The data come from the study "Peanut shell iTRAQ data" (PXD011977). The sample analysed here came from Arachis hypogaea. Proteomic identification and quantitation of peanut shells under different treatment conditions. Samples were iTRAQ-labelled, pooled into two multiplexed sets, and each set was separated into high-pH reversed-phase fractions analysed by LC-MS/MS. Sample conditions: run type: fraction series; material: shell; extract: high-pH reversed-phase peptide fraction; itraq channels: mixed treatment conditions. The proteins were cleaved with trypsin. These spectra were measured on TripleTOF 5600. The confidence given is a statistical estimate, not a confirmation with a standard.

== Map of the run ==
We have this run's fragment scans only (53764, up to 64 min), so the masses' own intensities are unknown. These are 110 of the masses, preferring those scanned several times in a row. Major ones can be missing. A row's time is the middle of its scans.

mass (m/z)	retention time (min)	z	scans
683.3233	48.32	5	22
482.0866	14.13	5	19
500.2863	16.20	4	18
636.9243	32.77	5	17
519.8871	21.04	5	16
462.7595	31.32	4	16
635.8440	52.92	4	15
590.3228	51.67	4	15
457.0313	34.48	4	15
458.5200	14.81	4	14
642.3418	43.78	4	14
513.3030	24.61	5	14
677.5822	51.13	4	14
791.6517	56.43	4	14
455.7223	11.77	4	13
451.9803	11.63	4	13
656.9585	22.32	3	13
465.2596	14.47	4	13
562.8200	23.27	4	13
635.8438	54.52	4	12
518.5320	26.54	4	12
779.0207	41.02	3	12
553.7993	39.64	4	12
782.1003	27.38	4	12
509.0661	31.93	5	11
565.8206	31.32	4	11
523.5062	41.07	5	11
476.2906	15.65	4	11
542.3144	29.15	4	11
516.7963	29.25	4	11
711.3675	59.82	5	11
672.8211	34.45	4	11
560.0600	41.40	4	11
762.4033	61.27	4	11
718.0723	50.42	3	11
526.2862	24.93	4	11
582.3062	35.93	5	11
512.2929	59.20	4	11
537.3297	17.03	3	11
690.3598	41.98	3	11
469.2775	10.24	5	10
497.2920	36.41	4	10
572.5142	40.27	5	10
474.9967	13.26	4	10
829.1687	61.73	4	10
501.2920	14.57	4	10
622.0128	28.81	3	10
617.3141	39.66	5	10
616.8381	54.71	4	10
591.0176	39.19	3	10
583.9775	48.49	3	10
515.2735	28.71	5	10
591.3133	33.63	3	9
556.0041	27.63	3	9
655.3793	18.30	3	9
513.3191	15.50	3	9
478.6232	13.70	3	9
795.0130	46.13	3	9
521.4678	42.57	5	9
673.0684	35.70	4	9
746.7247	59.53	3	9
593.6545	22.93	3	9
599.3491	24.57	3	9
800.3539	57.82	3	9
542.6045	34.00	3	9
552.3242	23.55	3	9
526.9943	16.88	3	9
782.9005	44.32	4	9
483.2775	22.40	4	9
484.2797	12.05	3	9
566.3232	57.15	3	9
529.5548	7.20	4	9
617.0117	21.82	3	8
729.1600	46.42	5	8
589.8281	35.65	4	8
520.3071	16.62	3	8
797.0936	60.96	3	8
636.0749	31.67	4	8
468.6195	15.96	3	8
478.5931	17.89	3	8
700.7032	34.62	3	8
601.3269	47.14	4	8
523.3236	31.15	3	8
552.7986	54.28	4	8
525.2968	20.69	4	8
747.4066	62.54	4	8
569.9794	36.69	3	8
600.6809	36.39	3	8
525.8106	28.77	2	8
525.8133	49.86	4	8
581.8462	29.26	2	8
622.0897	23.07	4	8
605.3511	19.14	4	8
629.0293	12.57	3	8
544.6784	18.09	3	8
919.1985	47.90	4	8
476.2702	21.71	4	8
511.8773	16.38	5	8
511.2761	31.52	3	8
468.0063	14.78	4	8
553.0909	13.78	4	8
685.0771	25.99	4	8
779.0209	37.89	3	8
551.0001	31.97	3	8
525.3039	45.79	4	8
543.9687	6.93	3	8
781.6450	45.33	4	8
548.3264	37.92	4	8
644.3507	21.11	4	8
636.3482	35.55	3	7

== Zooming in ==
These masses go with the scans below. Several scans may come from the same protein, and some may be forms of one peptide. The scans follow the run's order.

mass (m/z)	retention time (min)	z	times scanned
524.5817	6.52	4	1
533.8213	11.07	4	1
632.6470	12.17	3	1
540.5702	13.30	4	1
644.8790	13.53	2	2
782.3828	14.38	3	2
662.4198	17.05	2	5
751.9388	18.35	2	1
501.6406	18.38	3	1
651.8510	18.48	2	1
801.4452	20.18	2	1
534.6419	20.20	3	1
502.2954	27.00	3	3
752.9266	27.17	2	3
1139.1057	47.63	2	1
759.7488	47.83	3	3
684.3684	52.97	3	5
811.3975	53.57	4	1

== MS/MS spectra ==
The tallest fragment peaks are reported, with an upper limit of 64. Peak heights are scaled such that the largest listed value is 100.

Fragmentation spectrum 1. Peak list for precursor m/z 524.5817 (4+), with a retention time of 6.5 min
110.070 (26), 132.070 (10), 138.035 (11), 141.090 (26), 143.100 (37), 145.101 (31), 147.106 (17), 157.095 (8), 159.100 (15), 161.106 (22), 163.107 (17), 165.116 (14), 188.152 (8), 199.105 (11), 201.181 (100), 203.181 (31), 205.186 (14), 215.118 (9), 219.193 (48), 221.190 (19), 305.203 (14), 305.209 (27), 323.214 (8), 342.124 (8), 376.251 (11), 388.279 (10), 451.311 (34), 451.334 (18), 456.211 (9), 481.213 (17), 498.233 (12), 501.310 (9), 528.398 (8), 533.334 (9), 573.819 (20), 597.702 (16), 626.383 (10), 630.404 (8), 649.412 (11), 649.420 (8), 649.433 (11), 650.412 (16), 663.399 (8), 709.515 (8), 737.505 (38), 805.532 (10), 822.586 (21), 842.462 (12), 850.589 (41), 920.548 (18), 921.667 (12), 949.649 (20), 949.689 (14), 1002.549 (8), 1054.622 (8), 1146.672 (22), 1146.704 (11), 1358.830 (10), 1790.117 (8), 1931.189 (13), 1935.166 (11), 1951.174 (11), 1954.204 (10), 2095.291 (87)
Proposed sequence: (itraq8)-K(itraq8)LVPEDRPTK(itraq8) 0.99
Source protein: Ubiquitin carboxyl-terminal hydrolase (Ahy_A08g040170, A0A445BYR5)
Explained peaks: 305.209 (whole tag); 451.311 (y1); 573.819 (y7++); 649.420 (y3); 709.515 (a1); 737.505 (b1); 805.532 (y4); 822.586 (a2); 850.589 (b2); 920.548 (y5); 921.667 (a3); 949.649 (b3); 2095.291 (precursor)

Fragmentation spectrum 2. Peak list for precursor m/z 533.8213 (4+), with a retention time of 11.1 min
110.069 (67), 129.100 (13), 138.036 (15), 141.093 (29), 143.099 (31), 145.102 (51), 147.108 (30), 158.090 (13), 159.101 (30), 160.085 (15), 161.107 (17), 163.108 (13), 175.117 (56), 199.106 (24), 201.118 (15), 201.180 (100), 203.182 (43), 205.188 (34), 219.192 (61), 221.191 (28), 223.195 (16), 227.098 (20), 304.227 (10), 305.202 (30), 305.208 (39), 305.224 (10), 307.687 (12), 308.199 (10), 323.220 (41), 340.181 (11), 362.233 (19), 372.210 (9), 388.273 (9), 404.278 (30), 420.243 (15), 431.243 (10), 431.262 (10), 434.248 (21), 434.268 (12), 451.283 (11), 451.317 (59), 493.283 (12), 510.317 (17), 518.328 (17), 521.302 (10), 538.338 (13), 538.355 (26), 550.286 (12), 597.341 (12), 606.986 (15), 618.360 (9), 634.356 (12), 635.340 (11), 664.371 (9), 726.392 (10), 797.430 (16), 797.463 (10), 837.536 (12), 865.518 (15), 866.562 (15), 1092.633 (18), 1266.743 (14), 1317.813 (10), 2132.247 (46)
Proposed sequence: (itraq8)-EK(itraq8)PELLAESPVRR 0.90
Source protein: signal-recognition-particle GTPase (Ahy_A06g028200, A0A445CQI5)
Explained peaks: 158.090 (y1-NH3); 175.117 (y1); 305.208 (whole tag); 307.687 (y5++); 372.210 (y6++); 434.248 (b1); 510.317 (y4-NH3); 597.341 (y5-NH3); 726.392 (y6-NH3); 797.430 (y7-NH3); 866.562 (b2); 1092.633 (b4); 2132.247 (precursor)

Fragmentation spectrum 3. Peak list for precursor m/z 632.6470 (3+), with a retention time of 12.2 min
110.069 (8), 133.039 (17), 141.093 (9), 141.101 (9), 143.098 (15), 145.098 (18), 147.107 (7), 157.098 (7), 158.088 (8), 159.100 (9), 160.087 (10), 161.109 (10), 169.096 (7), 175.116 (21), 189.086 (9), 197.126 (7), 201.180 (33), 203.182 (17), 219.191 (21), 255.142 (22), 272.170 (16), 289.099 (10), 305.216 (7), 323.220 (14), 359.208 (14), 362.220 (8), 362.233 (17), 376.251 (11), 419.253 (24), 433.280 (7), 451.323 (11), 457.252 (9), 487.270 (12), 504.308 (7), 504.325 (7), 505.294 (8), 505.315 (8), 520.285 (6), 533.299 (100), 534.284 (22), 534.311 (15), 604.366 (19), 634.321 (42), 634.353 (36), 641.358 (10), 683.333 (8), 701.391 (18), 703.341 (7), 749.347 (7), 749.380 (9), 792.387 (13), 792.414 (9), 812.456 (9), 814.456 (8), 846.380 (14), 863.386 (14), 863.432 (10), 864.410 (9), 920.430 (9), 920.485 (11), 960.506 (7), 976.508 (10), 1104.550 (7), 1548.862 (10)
Proposed sequence: (itraq8)-GGNVC(cam)QINN(deam)FQSPR 0.95
Source protein: Subtilisin-like protease (Ahy_A04g017838, A0A445DC98)
Explained peaks: 175.116 (y1); 255.142 (y2-NH3); 272.170 (y2); 359.208 (y3); 362.233 (b1); 419.253 (b2); 487.270 (y4); 505.294 (a3); 533.299 (b3); 634.321 (y5); 749.347 (y6); 792.387 (b5); 846.380 (y7-NH3); 863.386 (y7); 1104.550 (y9)

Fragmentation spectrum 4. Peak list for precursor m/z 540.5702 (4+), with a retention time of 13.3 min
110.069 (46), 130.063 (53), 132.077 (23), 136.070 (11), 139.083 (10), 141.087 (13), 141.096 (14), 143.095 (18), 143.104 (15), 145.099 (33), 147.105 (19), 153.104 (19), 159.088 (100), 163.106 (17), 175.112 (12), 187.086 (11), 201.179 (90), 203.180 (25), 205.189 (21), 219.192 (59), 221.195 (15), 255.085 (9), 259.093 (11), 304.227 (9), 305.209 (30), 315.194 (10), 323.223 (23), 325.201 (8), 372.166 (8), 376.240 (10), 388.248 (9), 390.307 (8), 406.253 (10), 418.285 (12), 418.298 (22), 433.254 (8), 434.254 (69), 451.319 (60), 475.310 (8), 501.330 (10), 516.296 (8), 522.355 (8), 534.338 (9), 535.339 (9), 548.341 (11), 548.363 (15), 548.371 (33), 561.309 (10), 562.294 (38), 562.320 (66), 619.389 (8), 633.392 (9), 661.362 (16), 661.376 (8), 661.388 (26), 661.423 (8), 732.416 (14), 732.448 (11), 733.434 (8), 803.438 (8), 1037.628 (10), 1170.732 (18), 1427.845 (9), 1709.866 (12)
Proposed sequence: (itraq8)-EQVAAWTADK(itraq8)K(itraq8) 0.99
Source protein: Ubiquitin carboxyl-terminal hydrolase (Ahy_A08g040170, A0A445BYR5)
Explained peaks: 406.253 (a1); 434.254 (b1); 451.319 (y1); 535.339 (y4++); 562.320 (b2); 633.392 (a3); 661.388 (b3); 732.416 (b4); 1170.732 (y5); 1427.845 (y7)

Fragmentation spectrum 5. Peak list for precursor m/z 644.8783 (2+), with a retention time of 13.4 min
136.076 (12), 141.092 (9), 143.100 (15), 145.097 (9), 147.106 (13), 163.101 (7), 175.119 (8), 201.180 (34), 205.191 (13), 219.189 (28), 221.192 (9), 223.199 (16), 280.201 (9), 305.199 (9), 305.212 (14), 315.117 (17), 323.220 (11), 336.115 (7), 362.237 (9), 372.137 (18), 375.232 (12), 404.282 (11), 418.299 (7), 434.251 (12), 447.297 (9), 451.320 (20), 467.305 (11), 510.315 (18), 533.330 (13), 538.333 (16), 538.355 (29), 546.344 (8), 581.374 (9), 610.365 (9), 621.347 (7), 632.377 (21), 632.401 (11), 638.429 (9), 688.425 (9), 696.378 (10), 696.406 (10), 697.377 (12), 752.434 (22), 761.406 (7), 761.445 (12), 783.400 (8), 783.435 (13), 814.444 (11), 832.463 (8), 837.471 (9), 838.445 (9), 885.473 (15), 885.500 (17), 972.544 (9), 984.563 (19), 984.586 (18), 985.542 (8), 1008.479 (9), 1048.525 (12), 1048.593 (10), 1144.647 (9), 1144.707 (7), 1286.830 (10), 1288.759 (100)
Proposed sequence: (itraq8)-VANVPELSR 0.90
Source protein: Methionine gamma-lyase (Ahy_B09g097316, A0A444XPF7)
Explained peaks: 175.119 (y1); 305.212 (whole tag); 375.232 (y3); 404.282 (b1); 688.425 (b4); 814.444 (y7); 885.473 (y8)

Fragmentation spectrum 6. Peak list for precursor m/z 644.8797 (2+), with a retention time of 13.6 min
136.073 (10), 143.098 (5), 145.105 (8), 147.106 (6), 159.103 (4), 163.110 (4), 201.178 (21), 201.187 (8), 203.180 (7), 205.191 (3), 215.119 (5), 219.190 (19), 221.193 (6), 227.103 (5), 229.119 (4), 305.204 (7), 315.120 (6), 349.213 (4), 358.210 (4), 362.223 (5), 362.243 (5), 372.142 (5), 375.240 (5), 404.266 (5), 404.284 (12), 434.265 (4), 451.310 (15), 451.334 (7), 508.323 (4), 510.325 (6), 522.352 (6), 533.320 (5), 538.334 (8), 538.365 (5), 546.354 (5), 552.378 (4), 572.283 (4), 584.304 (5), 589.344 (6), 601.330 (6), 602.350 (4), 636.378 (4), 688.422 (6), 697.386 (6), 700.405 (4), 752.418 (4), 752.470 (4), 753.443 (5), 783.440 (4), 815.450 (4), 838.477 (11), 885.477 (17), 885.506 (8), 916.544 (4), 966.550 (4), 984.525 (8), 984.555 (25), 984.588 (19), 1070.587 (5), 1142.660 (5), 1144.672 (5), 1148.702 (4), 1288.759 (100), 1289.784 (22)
The same precursor as scan 5 and at about the same time. Recurring here: scan 5's b1, b4, y3 and y8.
Proposed sequence: (itraq8)-VANVPELSR 0.90
Source protein: Methionine gamma-lyase (Ahy_B09g097316, A0A444XPF7)
Explained peaks: 358.210 (y3-NH3); 375.240 (y3); 404.284 (b1); 584.304 (y5-NH3); 601.330 (y5); 636.378 (precursor-NH3++); 688.422 (b4); 700.405 (y6); 885.477 (y8); 1288.759 (precursor)

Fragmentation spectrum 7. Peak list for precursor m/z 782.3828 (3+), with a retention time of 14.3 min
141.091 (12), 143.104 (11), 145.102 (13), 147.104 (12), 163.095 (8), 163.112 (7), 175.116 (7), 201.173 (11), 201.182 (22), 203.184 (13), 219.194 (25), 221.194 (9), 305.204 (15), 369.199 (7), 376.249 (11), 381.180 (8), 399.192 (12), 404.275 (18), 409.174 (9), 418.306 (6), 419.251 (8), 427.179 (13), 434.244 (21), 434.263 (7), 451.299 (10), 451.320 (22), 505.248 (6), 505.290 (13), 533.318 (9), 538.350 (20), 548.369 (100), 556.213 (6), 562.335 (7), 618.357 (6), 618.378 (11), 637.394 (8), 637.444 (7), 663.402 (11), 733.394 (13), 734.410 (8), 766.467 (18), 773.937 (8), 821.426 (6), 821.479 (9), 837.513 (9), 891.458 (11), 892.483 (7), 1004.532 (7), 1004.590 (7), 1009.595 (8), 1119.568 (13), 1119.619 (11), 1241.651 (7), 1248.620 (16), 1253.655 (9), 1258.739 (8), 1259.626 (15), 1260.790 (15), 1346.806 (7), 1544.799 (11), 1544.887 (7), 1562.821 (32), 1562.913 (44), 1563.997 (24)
Proposed sequence: (itraq8)-EALN(deam)SALDEEM(ox)SADPK(itraq8) 0.99
Source protein: Pyruvate dehydrogenase E1 component subunit beta (Ahy_A09g045115, A0A445BLL2)
Explained peaks: 434.263 (b1); 451.320 (y1); 505.290 (b2); 548.369 (y2); 618.378 (b3); 663.402 (y3); 733.394 (b4); 821.479 (y5); 891.458 (b6); 1119.568 (b8); 1248.620 (b9)

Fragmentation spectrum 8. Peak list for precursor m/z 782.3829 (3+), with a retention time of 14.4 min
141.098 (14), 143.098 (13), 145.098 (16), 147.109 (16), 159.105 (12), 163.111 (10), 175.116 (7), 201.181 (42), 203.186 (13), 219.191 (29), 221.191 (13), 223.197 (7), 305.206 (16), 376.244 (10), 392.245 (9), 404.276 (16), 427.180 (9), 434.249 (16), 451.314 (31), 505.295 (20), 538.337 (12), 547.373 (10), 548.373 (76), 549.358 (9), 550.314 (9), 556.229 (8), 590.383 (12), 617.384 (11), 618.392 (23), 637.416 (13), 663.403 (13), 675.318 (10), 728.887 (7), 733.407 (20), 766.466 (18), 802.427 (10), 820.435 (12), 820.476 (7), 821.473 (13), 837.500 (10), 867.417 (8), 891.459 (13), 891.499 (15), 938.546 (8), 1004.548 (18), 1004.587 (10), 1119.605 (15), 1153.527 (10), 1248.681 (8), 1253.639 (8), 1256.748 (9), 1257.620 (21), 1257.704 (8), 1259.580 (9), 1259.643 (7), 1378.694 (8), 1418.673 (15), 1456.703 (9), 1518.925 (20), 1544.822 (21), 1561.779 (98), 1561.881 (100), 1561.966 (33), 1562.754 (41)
The same precursor as scan 7 and at about the same time. The peaks in common include that scan's b2, b4, b6, y1, y2, y3 and y5.
Proposed sequence: (itraq8)-EALN(deam)SALDEEM(ox)SADPK(itraq8) 0.98
Source protein: Pyruvate dehydrogenase E1 component subunit beta (Ahy_A09g045115, A0A445BLL2)
Explained peaks: 434.249 (b1); 451.314 (y1); 505.295 (b2); 548.373 (y2); 590.383 (a3); 663.403 (y3); 733.407 (b4); 802.427 (b5-H2O); 820.435 (b5); 821.473 (y5); 891.459 (b6); 1004.548 (b7); 1119.605 (b8)

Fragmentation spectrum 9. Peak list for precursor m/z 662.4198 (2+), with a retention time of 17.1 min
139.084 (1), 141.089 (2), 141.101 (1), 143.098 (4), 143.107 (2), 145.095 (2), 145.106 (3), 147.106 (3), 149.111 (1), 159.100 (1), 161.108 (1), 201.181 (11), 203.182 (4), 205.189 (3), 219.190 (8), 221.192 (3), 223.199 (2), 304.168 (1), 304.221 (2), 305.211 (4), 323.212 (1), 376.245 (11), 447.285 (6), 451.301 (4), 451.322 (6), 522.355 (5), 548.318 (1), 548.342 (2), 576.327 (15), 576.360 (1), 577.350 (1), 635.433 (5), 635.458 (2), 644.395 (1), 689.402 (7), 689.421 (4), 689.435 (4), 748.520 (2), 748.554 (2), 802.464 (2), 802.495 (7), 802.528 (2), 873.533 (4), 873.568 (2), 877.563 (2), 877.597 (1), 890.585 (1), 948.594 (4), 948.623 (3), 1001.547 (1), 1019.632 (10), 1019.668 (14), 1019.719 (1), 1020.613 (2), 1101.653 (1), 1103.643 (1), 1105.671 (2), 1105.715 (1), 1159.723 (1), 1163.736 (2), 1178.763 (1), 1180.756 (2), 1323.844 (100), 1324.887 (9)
Proposed sequence: (itraq8)-AAEILAK(itraq8) 0.99
Source protein: Pyruvate dehydrogenase E1 component subunit beta (Ahy_A09g045115, A0A445BLL2)
Explained peaks: 305.211 (whole tag); 376.245 (b1); 447.285 (b2); 451.322 (y1); 522.355 (y2); 548.342 (a3); 576.327 (b3); 635.433 (y3); 689.421 (b4); 748.520 (y4); 802.495 (b5); 873.533 (b6); 877.563 (y5); 948.594 (y6); 1323.844 (precursor)

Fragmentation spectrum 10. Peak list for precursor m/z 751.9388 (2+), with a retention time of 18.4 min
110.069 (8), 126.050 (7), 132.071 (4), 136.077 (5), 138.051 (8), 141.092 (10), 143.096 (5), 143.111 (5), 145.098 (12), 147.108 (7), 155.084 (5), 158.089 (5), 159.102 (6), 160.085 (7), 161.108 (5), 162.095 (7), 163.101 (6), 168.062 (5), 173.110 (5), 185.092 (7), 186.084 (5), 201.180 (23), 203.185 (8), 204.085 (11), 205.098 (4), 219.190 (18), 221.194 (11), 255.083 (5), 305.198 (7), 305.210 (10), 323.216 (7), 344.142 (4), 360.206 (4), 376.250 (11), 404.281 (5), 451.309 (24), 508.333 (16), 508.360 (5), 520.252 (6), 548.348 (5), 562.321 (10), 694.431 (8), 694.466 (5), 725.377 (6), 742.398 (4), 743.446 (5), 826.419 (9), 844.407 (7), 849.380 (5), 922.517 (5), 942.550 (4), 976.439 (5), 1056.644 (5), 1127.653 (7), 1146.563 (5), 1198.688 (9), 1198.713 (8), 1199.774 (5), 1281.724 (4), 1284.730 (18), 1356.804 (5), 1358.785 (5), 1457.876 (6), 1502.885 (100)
Proposed sequence: (itraq8)-AADYTLIK(itraq8) 0.90
Source protein: Alpha-L-fucosidase (Ahy_A09g042192, A0A445BF30)
Explained peaks: 136.077 (immonium Y); 305.210 (whole tag); 376.250 (b1); 562.321 (b3); 725.377 (b4); 743.446 (precursor-NH3++); 826.419 (b5); 1056.644 (y6); 1127.653 (y7)

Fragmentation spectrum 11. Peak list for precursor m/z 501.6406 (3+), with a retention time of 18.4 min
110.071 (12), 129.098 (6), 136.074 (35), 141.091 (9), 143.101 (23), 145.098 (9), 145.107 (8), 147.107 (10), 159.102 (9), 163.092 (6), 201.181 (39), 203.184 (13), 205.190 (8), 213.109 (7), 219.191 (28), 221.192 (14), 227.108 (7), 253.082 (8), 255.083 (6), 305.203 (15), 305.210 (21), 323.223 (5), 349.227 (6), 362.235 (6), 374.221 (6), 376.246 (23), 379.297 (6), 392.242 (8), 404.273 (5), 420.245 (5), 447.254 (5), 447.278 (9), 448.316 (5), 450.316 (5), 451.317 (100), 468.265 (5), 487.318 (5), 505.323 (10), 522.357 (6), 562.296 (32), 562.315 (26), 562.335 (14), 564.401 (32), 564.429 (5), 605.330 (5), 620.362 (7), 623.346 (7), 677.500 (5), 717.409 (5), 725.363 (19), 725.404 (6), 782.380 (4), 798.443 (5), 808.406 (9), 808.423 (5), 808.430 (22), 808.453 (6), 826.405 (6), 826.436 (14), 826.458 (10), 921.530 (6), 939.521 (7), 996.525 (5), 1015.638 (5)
Same neutral mass as scan 10, in a different charge state and at about the same time. The peaks in common include that scan's b1, b3, b4 and b5.
Proposed sequence: (itraq8)-AADYTLIK(itraq8) 0.99
Source protein: Alpha-L-fucosidase (Ahy_A09g042192, A0A445BF30)
Explained peaks: 136.074 (immonium Y); 305.210 (whole tag); 376.246 (b1); 447.278 (b2); 451.317 (y1); 562.315 (b3); 564.401 (y2); 725.363 (b4); 808.406 (b5-H2O); 826.436 (b5); 939.521 (b6)

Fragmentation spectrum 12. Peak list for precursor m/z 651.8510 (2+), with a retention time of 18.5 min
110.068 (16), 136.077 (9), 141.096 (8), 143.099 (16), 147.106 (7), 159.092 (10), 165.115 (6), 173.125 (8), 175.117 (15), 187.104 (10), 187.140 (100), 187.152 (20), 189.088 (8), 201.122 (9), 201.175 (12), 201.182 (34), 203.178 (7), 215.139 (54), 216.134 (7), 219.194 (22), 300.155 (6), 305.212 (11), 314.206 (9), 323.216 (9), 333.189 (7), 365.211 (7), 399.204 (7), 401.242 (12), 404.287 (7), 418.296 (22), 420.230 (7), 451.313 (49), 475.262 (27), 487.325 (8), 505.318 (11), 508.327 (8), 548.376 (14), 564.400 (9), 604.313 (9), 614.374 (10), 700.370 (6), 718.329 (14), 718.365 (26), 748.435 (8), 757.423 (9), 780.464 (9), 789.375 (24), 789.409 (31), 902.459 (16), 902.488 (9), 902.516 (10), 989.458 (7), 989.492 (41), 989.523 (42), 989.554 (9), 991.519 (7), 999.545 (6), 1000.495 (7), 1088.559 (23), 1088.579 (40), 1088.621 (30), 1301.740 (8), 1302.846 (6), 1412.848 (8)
Proposed sequence: TIVSLANEAATGR 0.99
Source protein: Leucine aminopeptidase (Ahy_B09g099503, A0A444XUU8)
Explained peaks: 175.117 (y1); 215.139 (b2); 314.206 (b3); 333.189 (y3); 401.242 (b4); 475.262 (y5); 604.313 (y6); 789.375 (y8); 902.459 (y9); 989.492 (y10); 1088.579 (y11)

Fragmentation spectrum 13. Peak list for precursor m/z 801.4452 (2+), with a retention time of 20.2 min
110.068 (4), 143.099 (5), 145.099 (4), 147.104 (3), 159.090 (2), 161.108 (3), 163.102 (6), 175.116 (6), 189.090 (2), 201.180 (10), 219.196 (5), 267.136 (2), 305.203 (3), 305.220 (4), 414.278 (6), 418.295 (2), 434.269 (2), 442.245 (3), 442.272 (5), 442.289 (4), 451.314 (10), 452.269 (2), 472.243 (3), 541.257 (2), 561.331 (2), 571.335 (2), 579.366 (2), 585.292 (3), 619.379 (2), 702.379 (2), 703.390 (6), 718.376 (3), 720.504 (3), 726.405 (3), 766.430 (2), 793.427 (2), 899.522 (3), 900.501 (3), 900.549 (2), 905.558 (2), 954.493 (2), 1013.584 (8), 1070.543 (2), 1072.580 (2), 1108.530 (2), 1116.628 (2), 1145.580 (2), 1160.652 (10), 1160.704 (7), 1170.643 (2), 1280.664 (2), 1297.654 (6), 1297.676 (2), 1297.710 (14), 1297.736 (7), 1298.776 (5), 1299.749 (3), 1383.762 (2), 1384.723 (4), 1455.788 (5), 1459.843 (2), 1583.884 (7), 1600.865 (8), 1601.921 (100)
Proposed sequence: (itraq8)-HFNPTVLNLSR 0.90
Source protein: Methionine gamma-lyase (Ahy_B09g097316, A0A444XPF7)
Explained peaks: 110.068 (immonium H); 175.116 (y1); 414.278 (a1); 442.245 (b5-H2O++); 442.272 (b1); 472.243 (y4-NH3); 571.335 (b2-H2O); 703.390 (b3); 899.522 (y8); 1013.584 (y9); 1160.652 (y10); 1601.921 (precursor)

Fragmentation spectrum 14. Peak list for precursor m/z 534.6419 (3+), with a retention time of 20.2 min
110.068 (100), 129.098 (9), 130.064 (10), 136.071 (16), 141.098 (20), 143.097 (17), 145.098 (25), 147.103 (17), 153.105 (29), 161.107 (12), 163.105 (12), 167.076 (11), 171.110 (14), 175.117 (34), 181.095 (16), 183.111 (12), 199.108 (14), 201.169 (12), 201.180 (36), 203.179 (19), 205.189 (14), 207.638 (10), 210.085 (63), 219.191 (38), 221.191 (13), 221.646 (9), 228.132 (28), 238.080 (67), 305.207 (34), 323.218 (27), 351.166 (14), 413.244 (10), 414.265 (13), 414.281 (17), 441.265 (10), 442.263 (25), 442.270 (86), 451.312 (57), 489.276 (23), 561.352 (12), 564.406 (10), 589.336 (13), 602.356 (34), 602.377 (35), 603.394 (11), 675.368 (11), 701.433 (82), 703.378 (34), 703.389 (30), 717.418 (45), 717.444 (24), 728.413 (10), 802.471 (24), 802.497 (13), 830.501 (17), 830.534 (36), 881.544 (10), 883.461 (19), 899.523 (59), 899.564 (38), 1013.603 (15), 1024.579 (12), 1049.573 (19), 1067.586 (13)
Same neutral mass as scan 13, at another charge and at about the same time. Shared peaks include scan 13's b1, b3, y1 and y8.
Proposed sequence: (itraq8)-HFNPTVLNLSR 0.99
Source protein: Methionine gamma-lyase (Ahy_B09g097316, A0A444XPF7)
Explained peaks: 110.068 (immonium H); 175.117 (y1); 441.265 (y8-H2O++); 442.270 (b1); 489.276 (y4); 589.336 (b2); 602.356 (y5); 701.433 (y6); 703.378 (b3); 802.471 (y7); 883.461 (b5-H2O); 899.523 (y8)

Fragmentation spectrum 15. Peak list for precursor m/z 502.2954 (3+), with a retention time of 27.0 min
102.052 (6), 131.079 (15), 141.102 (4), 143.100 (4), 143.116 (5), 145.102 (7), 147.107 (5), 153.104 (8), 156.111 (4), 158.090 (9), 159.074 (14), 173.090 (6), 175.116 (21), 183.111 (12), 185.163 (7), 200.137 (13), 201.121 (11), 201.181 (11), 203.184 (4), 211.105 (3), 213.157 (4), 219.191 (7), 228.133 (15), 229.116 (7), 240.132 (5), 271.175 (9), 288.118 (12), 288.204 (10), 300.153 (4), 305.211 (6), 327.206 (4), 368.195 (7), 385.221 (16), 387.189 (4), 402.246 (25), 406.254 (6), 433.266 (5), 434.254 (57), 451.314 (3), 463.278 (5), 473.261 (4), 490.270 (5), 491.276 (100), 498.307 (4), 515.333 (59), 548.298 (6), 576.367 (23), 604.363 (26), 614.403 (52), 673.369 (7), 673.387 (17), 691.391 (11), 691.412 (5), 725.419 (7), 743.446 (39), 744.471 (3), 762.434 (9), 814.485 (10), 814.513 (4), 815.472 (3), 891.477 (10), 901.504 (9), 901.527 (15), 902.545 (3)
Proposed sequence: (itraq8)-EGISAEVINLR 0.99
Source protein: a variant or close relative of Pyruvate dehydrogenase E1 component subunit beta (Ahy_A09g045115, A0A445BLL2)
Explained peaks: 158.090 (y1-NH3); 175.116 (y1); 228.133 (internal IN); 271.175 (y2-NH3); 288.118 (internal SAE); 288.204 (y2); 305.211 (whole tag); 327.206 (internal VIN); 385.221 (y3-NH3); 387.189 (internal SAEV); 402.246 (y3); 406.254 (a1); 434.254 (b1); 463.278 (a2); 473.261 (b2-H2O); 491.276 (b2); 498.307 (y4-NH3); 515.333 (y4); 576.367 (a3); 604.363 (b3); 614.403 (y5); 673.387 (b4-H2O); 691.391 (b4); 725.419 (y6-H2O); 743.446 (y6); 762.434 (b5); 814.485 (y7); 891.477 (b6); 901.504 (y8)

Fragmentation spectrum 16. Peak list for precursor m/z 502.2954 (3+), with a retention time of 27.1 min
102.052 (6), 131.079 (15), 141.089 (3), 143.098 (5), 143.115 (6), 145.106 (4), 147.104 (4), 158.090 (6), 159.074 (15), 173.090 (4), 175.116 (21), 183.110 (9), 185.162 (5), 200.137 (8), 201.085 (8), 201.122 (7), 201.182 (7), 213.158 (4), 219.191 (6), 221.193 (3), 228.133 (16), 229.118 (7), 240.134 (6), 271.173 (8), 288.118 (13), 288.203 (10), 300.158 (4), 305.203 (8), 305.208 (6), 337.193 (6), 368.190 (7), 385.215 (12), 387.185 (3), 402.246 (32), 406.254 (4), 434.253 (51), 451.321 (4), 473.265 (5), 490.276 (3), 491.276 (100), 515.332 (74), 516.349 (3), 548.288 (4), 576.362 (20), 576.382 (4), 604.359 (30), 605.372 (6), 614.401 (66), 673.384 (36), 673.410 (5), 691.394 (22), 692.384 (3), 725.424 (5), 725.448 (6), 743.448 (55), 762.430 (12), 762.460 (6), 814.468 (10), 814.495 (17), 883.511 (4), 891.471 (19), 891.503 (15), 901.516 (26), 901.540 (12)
The same precursor as scan 15 and at about the same time. The peaks in common include that scan's y1, y2, y3, y4, y5, y6, y7 and y8.
Proposed sequence: (itraq8)-EGISAEVINLR 0.99
Source protein: a variant or close relative of Pyruvate dehydrogenase E1 component subunit beta (Ahy_A09g045115, A0A445BLL2)
Explained peaks: 158.090 (y1-NH3); 175.116 (y1); 200.137 (internal IN-CO); 201.085 (internal AE); 201.122 (internal IS); 213.158 (internal VI); 228.133 (internal IN); 229.118 (internal EV); 271.173 (y2-NH3); 288.118 (internal SAE); 288.203 (y2); 385.215 (y3-NH3); 387.185 (internal SAEV); 402.246 (y3); 406.254 (a1); 434.253 (b1); 473.265 (b2-H2O); 491.276 (b2); 515.332 (y4); 576.362 (a3); 604.359 (b3); 614.401 (y5); 673.384 (b4-H2O); 691.394 (b4); 725.424 (y6-H2O); 743.448 (y6); 762.430 (b5); 814.468 (y7); 883.511 (y8-H2O); 891.471 (b6); 901.516 (y8)

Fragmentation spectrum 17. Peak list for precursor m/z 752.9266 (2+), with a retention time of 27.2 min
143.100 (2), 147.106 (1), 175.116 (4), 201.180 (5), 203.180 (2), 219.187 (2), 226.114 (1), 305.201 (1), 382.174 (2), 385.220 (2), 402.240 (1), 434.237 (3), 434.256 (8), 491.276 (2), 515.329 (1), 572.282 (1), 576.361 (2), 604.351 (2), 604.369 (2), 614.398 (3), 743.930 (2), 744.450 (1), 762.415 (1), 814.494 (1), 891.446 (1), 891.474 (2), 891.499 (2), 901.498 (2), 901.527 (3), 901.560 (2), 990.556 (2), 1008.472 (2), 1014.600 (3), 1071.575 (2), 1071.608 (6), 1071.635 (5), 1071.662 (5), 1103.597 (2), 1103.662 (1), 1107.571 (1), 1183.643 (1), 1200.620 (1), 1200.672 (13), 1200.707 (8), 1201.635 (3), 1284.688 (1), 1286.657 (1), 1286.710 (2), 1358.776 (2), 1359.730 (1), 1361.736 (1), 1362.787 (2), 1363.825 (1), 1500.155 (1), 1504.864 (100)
The same neutral mass as scan 15, at another charge and at about the same time. The peaks in common include that scan's b3, b6, y1, y3, y4, y5, y7 and y8.
Proposed sequence: (itraq8)-EGISAEVINLR 0.99
Source protein: a variant or close relative of Pyruvate dehydrogenase E1 component subunit beta (Ahy_A09g045115, A0A445BLL2)
Explained peaks: 175.116 (y1); 385.220 (y3-NH3); 402.240 (y3); 434.256 (b1); 491.276 (b2); 515.329 (y4); 576.361 (a3); 604.369 (b3); 614.398 (y5); 743.930 (precursor-H2O++); 762.415 (b5); 814.494 (y7); 891.474 (b6); 901.498 (y8); 990.556 (b7); 1014.600 (y9); 1071.608 (y10); 1200.620 (b9-NH3); 1504.864 (precursor)

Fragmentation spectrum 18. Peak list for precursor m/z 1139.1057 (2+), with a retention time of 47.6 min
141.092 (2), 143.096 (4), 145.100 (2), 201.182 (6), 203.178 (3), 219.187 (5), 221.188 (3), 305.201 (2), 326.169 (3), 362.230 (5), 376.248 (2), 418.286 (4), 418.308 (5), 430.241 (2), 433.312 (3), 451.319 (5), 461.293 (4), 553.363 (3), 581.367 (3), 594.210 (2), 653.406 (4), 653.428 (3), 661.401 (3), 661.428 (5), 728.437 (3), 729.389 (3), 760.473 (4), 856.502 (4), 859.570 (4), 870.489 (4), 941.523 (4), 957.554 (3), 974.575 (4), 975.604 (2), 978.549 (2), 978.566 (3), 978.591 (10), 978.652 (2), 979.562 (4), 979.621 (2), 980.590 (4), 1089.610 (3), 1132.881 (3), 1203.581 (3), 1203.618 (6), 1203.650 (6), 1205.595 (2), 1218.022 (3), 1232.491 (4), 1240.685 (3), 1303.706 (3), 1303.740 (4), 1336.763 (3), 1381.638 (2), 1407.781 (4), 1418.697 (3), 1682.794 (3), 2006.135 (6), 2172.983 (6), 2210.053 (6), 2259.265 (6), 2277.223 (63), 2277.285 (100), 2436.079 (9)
Proposed sequence: (itraq8)-GVTVVVDNTFAPMVLSPAR 0.90
Source protein: Methionine gamma-lyase (Ahy_B09g097316, A0A444XPF7)
Explained peaks: 362.230 (b1); 430.241 (y4); 433.312 (a2); 461.293 (b2); 661.428 (b4); 760.473 (b5); 859.570 (b6); 870.489 (y8); 941.523 (y9); 974.575 (b7); 1303.706 (y12); 1336.763 (b10); 1407.781 (b11); 1418.697 (y13)

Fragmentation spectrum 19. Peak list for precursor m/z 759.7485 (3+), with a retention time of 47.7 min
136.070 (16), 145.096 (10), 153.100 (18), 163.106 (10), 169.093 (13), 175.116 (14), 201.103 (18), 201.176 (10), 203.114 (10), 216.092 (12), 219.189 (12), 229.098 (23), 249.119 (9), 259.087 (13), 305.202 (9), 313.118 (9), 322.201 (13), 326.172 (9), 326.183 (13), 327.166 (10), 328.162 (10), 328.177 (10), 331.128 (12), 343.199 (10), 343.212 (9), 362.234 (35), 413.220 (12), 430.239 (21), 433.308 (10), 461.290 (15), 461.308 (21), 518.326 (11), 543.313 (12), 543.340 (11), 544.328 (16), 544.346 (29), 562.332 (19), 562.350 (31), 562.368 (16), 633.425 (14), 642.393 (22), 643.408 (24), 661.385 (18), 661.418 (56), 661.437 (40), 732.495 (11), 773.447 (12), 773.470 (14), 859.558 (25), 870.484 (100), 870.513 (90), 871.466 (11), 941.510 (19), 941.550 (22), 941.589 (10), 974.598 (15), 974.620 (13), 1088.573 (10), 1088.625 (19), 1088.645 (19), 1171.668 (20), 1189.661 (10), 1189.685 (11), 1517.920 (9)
The same neutral mass as scan 18, at another charge and at about the same time. Shared peaks include that scan's b1, b4, b6, b7, y4, y8 and y9.
Proposed sequence: (itraq8)-GVTVVVDNTFAPMVLSPAR 0.99
Source protein: Methionine gamma-lyase (Ahy_B09g097316, A0A444XPF7)
Explained peaks: 175.116 (y1); 326.183 (y3-NH3); 343.212 (y3); 362.234 (b1); 413.220 (y4-NH3); 430.239 (y4); 433.308 (a2); 461.308 (b2); 544.346 (b3-H2O); 562.350 (b3); 633.425 (a4); 642.393 (y6); 643.408 (b4-H2O); 661.418 (b4); 773.447 (y7); 859.558 (b6); 870.484 (y8); 941.510 (y9); 974.598 (b7); 1088.573 (y10); 1088.625 (b8); 1171.668 (b9-H2O); 1189.661 (b9)

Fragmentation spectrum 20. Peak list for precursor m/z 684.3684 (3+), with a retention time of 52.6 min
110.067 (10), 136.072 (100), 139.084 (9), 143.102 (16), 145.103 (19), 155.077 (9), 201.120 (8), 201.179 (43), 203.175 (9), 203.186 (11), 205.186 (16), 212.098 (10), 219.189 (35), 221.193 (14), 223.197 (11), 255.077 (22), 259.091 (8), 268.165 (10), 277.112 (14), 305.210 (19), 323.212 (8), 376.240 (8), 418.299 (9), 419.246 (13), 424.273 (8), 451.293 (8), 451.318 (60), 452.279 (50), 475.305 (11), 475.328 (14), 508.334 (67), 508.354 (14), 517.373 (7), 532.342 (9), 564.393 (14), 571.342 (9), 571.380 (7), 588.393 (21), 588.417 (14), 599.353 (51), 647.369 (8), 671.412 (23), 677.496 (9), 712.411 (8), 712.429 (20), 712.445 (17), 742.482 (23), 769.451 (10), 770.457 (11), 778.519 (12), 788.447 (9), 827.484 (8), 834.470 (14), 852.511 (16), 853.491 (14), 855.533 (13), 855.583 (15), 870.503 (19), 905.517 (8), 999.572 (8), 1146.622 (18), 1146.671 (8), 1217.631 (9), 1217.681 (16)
Proposed sequence: (itraq8)-FFIGTFEAYYGK(itraq8) 0.99
Source protein: Subtilisin-like protease (Ahy_A04g017838, A0A445DC98)
Explained peaks: 305.210 (whole tag); 451.318 (y1); 452.279 (b1); 508.334 (y2); 599.353 (b2); 671.412 (y3); 712.429 (b3); 769.451 (b4); 834.470 (y4); 870.503 (b5); 905.517 (y5); 999.572 (b6-H2O); 1146.622 (b7); 1217.631 (b8)

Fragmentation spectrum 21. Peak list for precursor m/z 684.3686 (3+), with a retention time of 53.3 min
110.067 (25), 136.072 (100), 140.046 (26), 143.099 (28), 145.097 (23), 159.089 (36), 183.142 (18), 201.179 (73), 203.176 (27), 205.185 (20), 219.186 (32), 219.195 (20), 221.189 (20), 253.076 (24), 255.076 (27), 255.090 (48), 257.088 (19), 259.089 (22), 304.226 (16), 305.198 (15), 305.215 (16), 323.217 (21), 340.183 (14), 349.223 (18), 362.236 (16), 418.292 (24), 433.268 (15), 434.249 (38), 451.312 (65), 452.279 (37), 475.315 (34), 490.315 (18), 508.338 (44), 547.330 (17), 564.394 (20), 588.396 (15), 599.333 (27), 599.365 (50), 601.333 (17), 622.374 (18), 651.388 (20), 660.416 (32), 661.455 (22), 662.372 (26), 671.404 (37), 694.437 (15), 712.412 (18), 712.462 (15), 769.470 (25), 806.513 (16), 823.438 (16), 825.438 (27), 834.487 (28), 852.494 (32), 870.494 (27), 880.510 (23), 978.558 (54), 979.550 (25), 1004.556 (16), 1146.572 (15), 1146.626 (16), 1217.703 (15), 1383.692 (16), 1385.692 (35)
The same precursor as scan 20. Recurring here: scan 20's b1, b5, b7, y1, y2 and y3.
Proposed sequence: (itraq8)-FFIGTFEAYYGK(itraq8) 0.99
Source protein: Subtilisin-like protease (Ahy_A04g017838, A0A445DC98)
Explained peaks: 451.312 (y1); 452.279 (b1); 508.338 (y2); 671.404 (y3); 769.470 (b4); 852.494 (b5-H2O); 870.494 (b5); 1146.626 (b7)

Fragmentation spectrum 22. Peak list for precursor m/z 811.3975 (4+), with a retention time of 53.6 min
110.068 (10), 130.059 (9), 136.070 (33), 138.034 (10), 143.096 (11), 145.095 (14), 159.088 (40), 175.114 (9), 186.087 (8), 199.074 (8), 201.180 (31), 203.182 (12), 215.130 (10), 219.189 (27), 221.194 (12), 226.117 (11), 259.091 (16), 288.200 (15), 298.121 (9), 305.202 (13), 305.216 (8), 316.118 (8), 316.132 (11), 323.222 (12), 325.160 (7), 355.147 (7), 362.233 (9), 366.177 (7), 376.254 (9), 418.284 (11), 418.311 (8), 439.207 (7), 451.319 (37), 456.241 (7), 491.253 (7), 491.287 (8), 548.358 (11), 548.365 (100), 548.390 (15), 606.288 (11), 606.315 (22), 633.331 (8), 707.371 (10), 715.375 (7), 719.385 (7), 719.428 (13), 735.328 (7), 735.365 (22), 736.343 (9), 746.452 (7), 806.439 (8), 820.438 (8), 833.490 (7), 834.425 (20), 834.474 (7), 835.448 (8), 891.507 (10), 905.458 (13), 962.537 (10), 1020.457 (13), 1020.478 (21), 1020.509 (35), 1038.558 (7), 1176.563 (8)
Proposed sequence: (itraq8)-GEDEVADWQGQEWELYLDNLPK(itraq8) 0.90
Source protein: Leucine aminopeptidase (Ahy_B09g099503, A0A444XUU8)
Explained peaks: 362.233 (b1); 451.319 (y1); 548.365 (y2); 606.315 (b3); 834.425 (b5); 905.458 (b6); 1020.478 (b7)

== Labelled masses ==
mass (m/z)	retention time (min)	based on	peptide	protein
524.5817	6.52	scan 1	(itraq8)-K(itraq8)LVPEDRPTK(itraq8)	Ubiquitin carboxyl-terminal hydrolase (A0A445BYR5)
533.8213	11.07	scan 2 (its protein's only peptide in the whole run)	(itraq8)-EK(itraq8)PELLAESPVRR	signal-recognition-particle GTPase (A0A445CQI5) (rests on one peptide)
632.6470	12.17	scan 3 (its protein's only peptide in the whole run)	(itraq8)-GGNVC(cam)QINN(deam)FQSPR	Subtilisin-like protease (A0A445DC98) (rests on one peptide)
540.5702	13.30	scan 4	(itraq8)-EQVAAWTADK(itraq8)K(itraq8)	Ubiquitin carboxyl-terminal hydrolase (A0A445BYR5)
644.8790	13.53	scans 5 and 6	(itraq8)-VANVPELSR	Methionine gamma-lyase (A0A444XPF7)
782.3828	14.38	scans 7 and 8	(itraq8)-EALN(deam)SALDEEM(ox)SADPK(itraq8)	Pyruvate dehydrogenase E1 component subunit beta (A0A445BLL2)
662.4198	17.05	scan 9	(itraq8)-AAEILAK(itraq8)	Pyruvate dehydrogenase E1 component subunit beta (A0A445BLL2)
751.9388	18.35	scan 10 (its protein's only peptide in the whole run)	(itraq8)-AADYTLIK(itraq8)	Alpha-L-fucosidase (A0A445BF30) (rests on one peptide)
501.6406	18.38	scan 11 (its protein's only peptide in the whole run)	(itraq8)-AADYTLIK(itraq8)	Alpha-L-fucosidase (A0A445BF30) (rests on one peptide)
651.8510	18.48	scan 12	TIVSLANEAATGR	Leucine aminopeptidase (A0A444XUU8)
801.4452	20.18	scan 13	(itraq8)-HFNPTVLNLSR	Methionine gamma-lyase (A0A444XPF7)
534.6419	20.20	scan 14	(itraq8)-HFNPTVLNLSR	Methionine gamma-lyase (A0A444XPF7)
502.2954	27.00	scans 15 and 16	(itraq8)-EGISAEVINLR	a variant or close relative of Pyruvate dehydrogenase E1 component subunit beta (A0A445BLL2)
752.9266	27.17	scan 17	(itraq8)-EGISAEVINLR	a variant or close relative of Pyruvate dehydrogenase E1 component subunit beta (A0A445BLL2)
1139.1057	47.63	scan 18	(itraq8)-GVTVVVDNTFAPMVLSPAR	Methionine gamma-lyase (A0A444XPF7)
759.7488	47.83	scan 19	(itraq8)-GVTVVVDNTFAPMVLSPAR	Methionine gamma-lyase (A0A444XPF7)
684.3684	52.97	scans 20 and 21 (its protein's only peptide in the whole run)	(itraq8)-FFIGTFEAYYGK(itraq8)	Subtilisin-like protease (A0A445DC98) (rests on one peptide)
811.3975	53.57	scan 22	(itraq8)-GEDEVADWQGQEWELYLDNLPK(itraq8)	Leucine aminopeptidase (A0A444XUU8)

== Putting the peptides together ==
- Scans 1 and 4: 2 peptides of Ubiquitin carboxyl-terminal hydrolase (Ahy_A08g040170, A0A445BYR5). These scans cover residues 79-88 and 151-161 of its 810 residues.
- Scans 3, 20 and 21: 2 peptides of Subtilisin-like protease (Ahy_A04g017838, A0A445DC98). These scans cover residues 174-187 and 200-211 of its 795 residues.
- Scans 5, 6, 13, 14, 18 and 19: 3 peptides of Methionine gamma-lyase (Ahy_B09g097316, A0A444XPF7). These scans cover residues 91-101, 197-205 and 211-229 of its 442 residues.
- Scans 7, 8, 9, 15, 16 and 17: 3 peptides of Pyruvate dehydrogenase E1 component subunit beta (Ahy_A09g045115, A0A445BLL2) or of its close relatives.
- Scans 12 and 22: 2 peptides of Leucine aminopeptidase (Ahy_B09g099503, A0A444XUU8). These scans cover residues 471-483 and 486-507 of its 609 residues.